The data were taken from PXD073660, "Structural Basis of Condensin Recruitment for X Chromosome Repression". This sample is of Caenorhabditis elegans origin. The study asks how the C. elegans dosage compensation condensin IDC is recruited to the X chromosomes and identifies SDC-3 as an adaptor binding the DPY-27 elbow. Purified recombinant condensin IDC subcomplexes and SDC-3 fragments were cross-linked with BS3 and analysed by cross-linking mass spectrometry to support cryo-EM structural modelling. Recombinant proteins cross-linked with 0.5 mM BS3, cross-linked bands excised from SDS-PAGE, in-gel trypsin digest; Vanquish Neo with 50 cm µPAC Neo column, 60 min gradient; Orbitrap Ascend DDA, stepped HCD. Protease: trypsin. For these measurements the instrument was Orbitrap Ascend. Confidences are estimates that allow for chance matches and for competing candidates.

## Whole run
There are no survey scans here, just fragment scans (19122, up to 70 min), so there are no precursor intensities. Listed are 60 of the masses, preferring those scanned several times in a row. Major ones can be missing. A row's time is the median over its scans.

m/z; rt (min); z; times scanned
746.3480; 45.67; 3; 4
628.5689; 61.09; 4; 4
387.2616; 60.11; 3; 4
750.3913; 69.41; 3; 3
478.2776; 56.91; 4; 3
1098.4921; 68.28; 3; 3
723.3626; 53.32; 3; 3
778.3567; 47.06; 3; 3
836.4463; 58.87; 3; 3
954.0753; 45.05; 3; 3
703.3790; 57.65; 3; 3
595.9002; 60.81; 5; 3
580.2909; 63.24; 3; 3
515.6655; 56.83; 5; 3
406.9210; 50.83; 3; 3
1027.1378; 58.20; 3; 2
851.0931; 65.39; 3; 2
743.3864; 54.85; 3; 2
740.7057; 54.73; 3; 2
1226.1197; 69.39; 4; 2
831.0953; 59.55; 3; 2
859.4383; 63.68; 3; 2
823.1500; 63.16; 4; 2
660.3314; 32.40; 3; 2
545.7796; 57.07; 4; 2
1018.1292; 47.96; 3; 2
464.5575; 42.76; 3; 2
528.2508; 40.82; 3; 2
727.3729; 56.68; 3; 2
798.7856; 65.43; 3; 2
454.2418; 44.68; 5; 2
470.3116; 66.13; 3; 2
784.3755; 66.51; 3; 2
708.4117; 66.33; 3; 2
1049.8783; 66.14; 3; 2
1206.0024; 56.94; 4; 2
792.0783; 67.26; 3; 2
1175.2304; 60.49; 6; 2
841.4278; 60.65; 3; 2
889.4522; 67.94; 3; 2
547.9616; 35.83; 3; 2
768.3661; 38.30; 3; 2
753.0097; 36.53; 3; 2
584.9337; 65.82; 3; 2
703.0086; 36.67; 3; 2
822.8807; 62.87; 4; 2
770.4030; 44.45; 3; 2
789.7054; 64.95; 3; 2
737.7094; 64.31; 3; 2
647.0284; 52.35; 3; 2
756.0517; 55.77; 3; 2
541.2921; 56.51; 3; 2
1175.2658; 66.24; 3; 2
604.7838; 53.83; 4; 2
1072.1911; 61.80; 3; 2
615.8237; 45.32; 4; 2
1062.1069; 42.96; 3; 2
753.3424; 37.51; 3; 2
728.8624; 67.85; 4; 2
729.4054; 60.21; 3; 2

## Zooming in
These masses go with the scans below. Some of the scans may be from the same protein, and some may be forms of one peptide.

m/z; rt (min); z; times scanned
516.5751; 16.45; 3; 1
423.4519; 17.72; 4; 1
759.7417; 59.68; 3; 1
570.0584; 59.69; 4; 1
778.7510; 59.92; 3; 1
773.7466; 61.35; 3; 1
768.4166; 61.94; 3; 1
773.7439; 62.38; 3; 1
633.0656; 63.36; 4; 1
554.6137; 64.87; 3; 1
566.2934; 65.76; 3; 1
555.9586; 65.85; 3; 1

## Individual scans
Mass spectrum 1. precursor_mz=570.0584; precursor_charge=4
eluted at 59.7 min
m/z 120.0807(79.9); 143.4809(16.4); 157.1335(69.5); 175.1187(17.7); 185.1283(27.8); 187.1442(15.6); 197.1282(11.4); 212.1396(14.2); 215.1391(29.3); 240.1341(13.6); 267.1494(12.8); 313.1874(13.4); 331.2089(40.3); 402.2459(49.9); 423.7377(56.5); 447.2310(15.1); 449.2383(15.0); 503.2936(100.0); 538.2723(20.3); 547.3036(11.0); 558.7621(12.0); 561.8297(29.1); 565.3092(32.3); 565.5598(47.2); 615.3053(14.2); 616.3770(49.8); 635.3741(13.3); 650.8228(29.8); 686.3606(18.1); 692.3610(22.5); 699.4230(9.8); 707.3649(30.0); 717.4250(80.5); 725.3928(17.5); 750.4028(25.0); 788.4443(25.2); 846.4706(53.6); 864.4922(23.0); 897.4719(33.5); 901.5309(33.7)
Matched peaks:
175.12	y1
331.21	y3
402.25	y4
503.29	y5
616.38	y6
717.43	y7
864.49	y8
185.13	b2
313.19	b3
650.82	b12++
707.36	b13++
788.44	y14-H2O++
157.13	a2
565.56	prec-H2O++++
187.14	internal TL-CO
197.13	internal TL-H2O
215.14	internal TL
120.08	imm(F)
Candidate: AIQGAENAFRQNLFTLTAGVR 99%

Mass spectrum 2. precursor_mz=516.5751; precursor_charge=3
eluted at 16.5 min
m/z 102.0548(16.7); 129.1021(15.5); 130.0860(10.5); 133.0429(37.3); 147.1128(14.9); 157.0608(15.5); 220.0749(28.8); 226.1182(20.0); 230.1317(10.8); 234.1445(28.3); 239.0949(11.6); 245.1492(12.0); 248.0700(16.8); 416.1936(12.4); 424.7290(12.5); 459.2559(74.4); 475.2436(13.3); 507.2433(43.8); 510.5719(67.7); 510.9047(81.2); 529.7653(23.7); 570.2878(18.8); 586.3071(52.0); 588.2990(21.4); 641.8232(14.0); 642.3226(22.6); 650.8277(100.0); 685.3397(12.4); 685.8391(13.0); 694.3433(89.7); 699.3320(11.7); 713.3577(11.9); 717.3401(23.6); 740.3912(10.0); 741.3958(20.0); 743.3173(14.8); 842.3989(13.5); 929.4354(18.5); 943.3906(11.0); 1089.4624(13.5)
Matched peaks:
147.11	y1
234.14	y2
459.26	y4
230.13	y4++
588.30	y5
717.34	y6
529.77	y9++
586.31	y10++
650.83	y11++
694.34	y12++
248.07	b2
416.19	b7++
1089.46	b9
129.10	y1-H2O
130.09	y1-NH3
570.29	y5-H2O
699.33	y6-H2O
641.82	y11-H2O++
685.34	y12-H2O++
743.32	b6-NH3
943.39	b8-NH3
133.04	a1
220.07	a2
510.57	prec-H2O+++
510.90	prec-NH3+++
226.12	internal PQ
102.05	imm(E)
685.84	y12-H2O++ M+1
Candidate: C(cam)SELRNAEEPQSK 99%

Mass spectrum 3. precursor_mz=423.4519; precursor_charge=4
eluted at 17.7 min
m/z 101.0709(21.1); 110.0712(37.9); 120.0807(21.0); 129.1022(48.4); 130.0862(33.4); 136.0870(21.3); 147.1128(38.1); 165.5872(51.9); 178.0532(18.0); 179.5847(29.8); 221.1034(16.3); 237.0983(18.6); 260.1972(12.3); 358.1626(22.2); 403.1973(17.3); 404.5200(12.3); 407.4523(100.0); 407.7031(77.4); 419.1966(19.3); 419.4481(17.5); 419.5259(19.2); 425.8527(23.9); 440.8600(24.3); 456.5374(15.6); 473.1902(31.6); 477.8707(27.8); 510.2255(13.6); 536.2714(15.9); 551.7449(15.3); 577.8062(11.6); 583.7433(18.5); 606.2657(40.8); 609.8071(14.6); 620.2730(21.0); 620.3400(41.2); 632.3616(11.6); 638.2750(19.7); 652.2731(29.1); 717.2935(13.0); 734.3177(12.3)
Matched peaks:
147.11	y1
260.20	y2
536.27	y8++
609.81	y9++
221.10	b2
358.16	b3
179.58	b3++
473.19	b4
237.10	b4++
510.23	b8++
583.74	b9++
652.27	b10++
477.87	b11+++
129.10	y1-H2O
130.09	y1-NH3
577.81	y9-CH4SO++
136.09	a1
407.45	prec-CH4SO++++
419.20	prec-NH3++++
101.07	imm(Q)
110.07	imm(H)
120.08	imm(F)
407.70	prec-CH4SO++++ M+1
419.45	prec-NH3++++ M+1
Candidate: (+26)-HGHDFNREM(ox)HQLK 80%

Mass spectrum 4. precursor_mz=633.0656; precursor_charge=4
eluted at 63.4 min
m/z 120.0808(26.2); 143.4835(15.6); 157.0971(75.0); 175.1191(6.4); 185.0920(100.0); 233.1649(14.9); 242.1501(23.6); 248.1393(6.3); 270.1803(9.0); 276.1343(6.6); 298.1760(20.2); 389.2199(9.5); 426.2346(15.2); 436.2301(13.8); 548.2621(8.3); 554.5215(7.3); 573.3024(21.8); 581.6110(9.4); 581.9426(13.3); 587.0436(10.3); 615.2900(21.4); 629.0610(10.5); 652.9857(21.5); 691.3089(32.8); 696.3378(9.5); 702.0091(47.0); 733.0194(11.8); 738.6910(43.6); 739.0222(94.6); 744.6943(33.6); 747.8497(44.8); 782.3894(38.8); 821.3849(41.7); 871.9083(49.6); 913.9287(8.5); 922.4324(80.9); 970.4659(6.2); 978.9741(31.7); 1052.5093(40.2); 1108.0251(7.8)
Matched peaks:
175.12	y1
436.23	y3
276.13	y4++
691.31	y11++
747.85	y12++
821.38	y13++
871.91	y14++
581.61	y14+++
922.43	y15++
615.29	y15+++
978.97	y16++
652.99	y16+++
1052.51	y17++
702.01	y17+++
744.69	y18+++
782.39	y19+++
587.04	y19++++
185.09	b2
298.18	b3
426.23	b4
573.30	b5
970.47	y16-NH3++
1108.03	y18-NH3++
157.10	a2
270.18	a3
242.15	internal IQ
389.22	internal IQF
120.08	imm(F)
581.94	y14+++ M+1
Candidate: (+26)-SAIQFLTTFLDNNRHGHDFNR 75%

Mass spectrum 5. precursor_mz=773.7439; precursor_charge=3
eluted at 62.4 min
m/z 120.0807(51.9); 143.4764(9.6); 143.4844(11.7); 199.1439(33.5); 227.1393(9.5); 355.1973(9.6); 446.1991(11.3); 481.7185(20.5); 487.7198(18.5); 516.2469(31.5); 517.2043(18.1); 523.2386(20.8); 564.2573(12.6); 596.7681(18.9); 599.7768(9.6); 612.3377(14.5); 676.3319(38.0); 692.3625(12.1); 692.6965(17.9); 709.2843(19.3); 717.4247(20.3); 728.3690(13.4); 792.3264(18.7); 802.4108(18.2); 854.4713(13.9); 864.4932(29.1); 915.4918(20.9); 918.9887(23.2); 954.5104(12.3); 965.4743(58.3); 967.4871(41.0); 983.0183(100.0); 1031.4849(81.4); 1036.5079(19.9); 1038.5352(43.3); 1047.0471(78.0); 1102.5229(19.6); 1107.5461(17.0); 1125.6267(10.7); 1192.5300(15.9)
Matched peaks:
717.42	y7
864.49	y8
854.47	y15++
918.99	y16++
954.51	y17++
983.02	y18++
1047.05	y19++
227.14	b2
355.20	b3
728.37	b13++
1038.54	y19-NH3++
199.14	a2
120.08	imm(F)
Candidate: (ac)-AIQGAENAFRQNLFTLTAGVR 30%

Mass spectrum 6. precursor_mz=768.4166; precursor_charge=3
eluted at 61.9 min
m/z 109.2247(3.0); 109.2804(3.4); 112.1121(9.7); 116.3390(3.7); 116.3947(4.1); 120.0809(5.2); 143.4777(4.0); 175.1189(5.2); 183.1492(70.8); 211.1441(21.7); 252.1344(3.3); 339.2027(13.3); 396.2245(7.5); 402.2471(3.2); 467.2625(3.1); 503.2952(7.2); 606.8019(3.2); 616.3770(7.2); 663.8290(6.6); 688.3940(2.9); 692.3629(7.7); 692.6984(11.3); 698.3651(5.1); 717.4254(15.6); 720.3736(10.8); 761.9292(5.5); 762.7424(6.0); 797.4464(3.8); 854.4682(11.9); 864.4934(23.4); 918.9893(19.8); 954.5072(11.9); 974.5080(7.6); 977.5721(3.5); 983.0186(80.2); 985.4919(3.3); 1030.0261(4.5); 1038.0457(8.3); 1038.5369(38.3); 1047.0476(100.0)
Against scan 1, this peptide measures about 26.02 Da heavier. The peaks in common include scan 1's y1, y4, y5, y6, y7 and y8. Moved by the same mass, divided by the ion's charge: scan 1's b3 to 339.20, b12++ to 663.83, b13++ to 720.37.
Matched peaks:
175.12	y1
402.25	y4
503.30	y5
616.38	y6
717.43	y7
864.49	y8
977.57	y9
688.39	y12++
761.93	y13++
797.45	y14++
854.47	y15++
918.99	y16++
954.51	y17++
983.02	y18++
1047.05	y19++
698.37	y19+++
211.14	b2
339.20	b3
396.22	b4
467.26	b5
663.83	b12++
720.37	b13++
974.51	y18-NH3++
1038.05	y19-H2O++
1038.54	y19-NH3++
183.15	a2
762.74	prec-NH3+++
120.08	imm(F)
Candidate: (+26)-AIQGAENAFRQNLFTLTAGVR 85%

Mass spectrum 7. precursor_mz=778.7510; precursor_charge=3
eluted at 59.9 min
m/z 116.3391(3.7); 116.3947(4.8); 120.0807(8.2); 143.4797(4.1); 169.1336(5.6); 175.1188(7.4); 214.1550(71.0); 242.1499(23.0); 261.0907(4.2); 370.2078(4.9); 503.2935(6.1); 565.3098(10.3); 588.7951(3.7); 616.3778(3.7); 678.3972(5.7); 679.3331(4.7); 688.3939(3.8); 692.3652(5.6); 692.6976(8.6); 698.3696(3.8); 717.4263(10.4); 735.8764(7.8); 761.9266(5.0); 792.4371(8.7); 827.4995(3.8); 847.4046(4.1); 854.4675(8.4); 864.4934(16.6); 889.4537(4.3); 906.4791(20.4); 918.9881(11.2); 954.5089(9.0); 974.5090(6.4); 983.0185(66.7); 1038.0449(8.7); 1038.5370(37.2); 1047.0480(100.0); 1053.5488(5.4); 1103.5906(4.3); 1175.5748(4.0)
Against scan 1, the neutral mass is about 57.03 Da heavier. Shared peaks include scan 1's y1, y5, y6, y7 and y8. Shifted by that mass, divided by the ion's charge: scan 1's b2 to 242.15, b3 to 370.21, b12++ to 679.33, b13++ to 735.88.
Matched peaks:
175.12	y1
503.29	y5
616.38	y6
717.43	y7
864.49	y8
688.39	y12++
761.93	y13++
854.47	y15++
918.99	y16++
954.51	y17++
983.02	y18++
1047.05	y19++
698.37	y19+++
1103.59	y20++
242.15	b2
370.21	b3
679.33	b12++
735.88	b13++
974.51	y18-NH3++
1038.04	y19-H2O++
1038.54	y19-NH3++
214.16	a2
120.08	imm(F)
Candidate: (cam)-AIQGAENAFRQNLFTLTAGVR 80%

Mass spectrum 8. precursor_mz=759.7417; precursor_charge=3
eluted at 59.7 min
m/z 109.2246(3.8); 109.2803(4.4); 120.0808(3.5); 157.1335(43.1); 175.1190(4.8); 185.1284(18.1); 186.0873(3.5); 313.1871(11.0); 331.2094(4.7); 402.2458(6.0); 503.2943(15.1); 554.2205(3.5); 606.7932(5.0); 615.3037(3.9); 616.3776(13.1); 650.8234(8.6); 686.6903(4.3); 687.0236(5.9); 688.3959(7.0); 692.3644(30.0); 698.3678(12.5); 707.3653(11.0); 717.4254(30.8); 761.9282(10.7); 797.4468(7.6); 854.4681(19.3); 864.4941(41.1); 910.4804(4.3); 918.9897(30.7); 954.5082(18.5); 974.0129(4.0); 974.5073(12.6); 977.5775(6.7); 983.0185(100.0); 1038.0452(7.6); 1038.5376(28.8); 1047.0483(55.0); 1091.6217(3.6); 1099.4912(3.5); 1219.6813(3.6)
Same neutral mass as scan 1, at another charge and at about the same time. Recurring here: that scan's b13++, y1, y3, y4, y5, y6, y7 and y8.
Matched peaks:
175.12	y1
331.21	y3
402.25	y4
503.29	y5
616.38	y6
717.43	y7
864.49	y8
977.58	y9
1091.62	y10
1219.68	y11
688.40	y12++
761.93	y13++
797.45	y14++
854.47	y15++
918.99	y16++
954.51	y17++
983.02	y18++
1047.05	y19++
698.37	y19+++
185.13	b2
313.19	b3
650.82	b12++
707.37	b13++
974.01	b18++
910.48	y16-NH3++
974.51	y18-NH3++
1038.05	y19-H2O++
1038.54	y19-NH3++
157.13	a2
186.09	internal QG
120.08	imm(F)
Candidate: AIQGAENAFRQNLFTLTAGVR 99%

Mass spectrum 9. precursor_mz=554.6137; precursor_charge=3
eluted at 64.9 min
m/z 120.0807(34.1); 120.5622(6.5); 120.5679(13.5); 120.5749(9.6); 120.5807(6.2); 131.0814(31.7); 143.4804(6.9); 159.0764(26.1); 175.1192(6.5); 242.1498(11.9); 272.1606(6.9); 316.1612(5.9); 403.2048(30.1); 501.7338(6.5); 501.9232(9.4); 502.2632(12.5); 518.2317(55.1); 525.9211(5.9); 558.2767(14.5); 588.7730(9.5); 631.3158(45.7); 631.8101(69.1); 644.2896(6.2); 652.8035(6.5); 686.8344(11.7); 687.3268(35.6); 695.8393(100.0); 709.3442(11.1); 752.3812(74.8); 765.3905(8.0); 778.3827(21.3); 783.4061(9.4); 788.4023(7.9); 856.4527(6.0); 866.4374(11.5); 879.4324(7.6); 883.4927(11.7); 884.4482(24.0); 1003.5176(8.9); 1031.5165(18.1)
Matched peaks: no assignments
Candidate: no peptide assigned

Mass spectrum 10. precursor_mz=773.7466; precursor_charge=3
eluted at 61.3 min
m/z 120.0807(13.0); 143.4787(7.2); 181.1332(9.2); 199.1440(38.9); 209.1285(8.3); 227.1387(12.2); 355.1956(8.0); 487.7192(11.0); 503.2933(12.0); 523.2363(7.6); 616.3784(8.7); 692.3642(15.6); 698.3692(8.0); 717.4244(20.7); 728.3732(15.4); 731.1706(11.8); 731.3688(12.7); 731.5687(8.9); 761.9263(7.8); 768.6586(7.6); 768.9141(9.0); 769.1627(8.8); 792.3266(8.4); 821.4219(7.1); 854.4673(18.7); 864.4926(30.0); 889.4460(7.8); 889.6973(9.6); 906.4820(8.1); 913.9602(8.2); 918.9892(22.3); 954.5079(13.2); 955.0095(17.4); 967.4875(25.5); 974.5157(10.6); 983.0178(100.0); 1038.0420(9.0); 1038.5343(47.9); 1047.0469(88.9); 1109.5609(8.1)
Compared with scan 1, the neutral mass is about 42.01 Da heavier. Recurring here: that scan's y5, y6, y7 and y8. Moved by the same mass, divided by the ion's charge: scan 1's b2 to 227.14, b3 to 355.20, b13++ to 728.37.
Matched peaks:
503.29	y5
616.38	y6
717.42	y7
864.49	y8
761.93	y13++
854.47	y15++
918.99	y16++
954.51	y17++
983.02	y18++
1047.05	y19++
698.37	y19+++
227.14	b2
355.20	b3
728.37	b13++
1038.04	y19-H2O++
1038.53	y19-NH3++
209.13	b2-H2O
199.14	a2
120.08	imm(F)
955.01	y17++ M+1
Candidate: (ac)-AIQGAENAFRQNLFTLTAGVR 70%

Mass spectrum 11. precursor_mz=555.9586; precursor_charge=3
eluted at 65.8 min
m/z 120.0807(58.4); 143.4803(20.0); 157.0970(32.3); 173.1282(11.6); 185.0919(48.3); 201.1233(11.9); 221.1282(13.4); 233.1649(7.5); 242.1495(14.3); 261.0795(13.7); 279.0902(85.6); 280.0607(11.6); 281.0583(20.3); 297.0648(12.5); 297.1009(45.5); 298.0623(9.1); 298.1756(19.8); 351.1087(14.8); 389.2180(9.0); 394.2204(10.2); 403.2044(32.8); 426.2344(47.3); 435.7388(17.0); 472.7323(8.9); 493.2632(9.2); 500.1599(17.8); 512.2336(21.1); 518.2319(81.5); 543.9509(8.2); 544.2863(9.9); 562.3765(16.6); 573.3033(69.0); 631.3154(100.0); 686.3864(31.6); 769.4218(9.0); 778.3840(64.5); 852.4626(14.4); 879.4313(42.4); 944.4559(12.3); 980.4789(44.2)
Matched peaks:
403.20	y3
518.23	y4
631.32	y5
778.38	y6
879.43	y7
980.48	y8
185.09	b2
298.18	b3
426.23	b4
573.30	b5
686.39	b6
769.42	b7-H2O
157.10	a2
242.15	internal IQ
389.22	internal IQF
120.08	imm(F)
Candidate: (+26)-SAIQFLTTFLDNNR 85%

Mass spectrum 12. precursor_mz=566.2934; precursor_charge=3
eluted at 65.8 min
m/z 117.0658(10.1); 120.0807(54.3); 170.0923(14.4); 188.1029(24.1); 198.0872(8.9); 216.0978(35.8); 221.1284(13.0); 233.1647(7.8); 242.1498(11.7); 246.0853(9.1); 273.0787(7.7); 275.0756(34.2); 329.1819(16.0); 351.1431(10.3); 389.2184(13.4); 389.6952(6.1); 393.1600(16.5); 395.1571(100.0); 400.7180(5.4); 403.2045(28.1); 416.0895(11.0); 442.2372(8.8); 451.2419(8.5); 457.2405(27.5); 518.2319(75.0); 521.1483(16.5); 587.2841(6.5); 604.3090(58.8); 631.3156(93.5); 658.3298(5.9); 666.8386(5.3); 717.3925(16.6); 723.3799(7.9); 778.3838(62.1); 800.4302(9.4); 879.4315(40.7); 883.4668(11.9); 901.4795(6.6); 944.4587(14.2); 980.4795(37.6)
Against scan 11, the neutral mass is about 31.00 Da heavier. Shared peaks include scan 11's y3, y4, y5, y6, y7 and y8. Shifted by that mass: that scan's b2 to 216.10, b3 to 329.18, b4 to 457.24, b5 to 604.31, b6 to 717.39.
Matched peaks:
403.20	y3
518.23	y4
631.32	y5
778.38	y6
389.70	y6++
879.43	y7
980.48	y8
216.10	b2
329.18	b3
457.24	b4
604.31	b5
717.39	b6
198.09	b2-H2O
587.28	b5-NH3
800.43	b7-H2O
901.48	b8-H2O
117.07	a1
188.10	a2
242.15	internal IQ
389.22	internal IQF
120.08	imm(F)
Candidate: (cam)-SAIQFLTTFLDNNR 70%

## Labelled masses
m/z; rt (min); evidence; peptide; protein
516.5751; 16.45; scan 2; C(cam)SELRNAEEPQSK; dpy-28
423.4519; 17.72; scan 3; (+26)-HGHDFNREM(ox)HQLK (uncertain); dpy-28, if the peptide is right
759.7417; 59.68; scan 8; AIQGAENAFRQNLFTLTAGVR; dpy-28
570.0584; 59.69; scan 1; AIQGAENAFRQNLFTLTAGVR; dpy-28
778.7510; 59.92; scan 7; (cam)-AIQGAENAFRQNLFTLTAGVR (uncertain); dpy-28, if the peptide is right
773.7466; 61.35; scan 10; (ac)-AIQGAENAFRQNLFTLTAGVR (uncertain); dpy-28, if the peptide is right
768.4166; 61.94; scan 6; (+26)-AIQGAENAFRQNLFTLTAGVR; dpy-28
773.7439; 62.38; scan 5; (ac)-AIQGAENAFRQNLFTLTAGVR (only a guess); dpy-28, if the peptide is right
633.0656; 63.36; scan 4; (+26)-SAIQFLTTFLDNNRHGHDFNR (uncertain); dpy-28, if the peptide is right
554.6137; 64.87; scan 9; no label; -
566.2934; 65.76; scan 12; (cam)-SAIQFLTTFLDNNR (uncertain); dpy-28, if the peptide is right
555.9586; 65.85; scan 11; (+26)-SAIQFLTTFLDNNR; dpy-28

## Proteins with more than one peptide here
- Scans 1, 2, 6, 8 and 11: 3 peptides of Condensin complex subunit 1 (dpy-28, Q9U2M1). These scans cover residues 488-501 and 519-552 of its 1499 residues. Scans 3, 4, 5, 7, 10 and 12 may belong here too.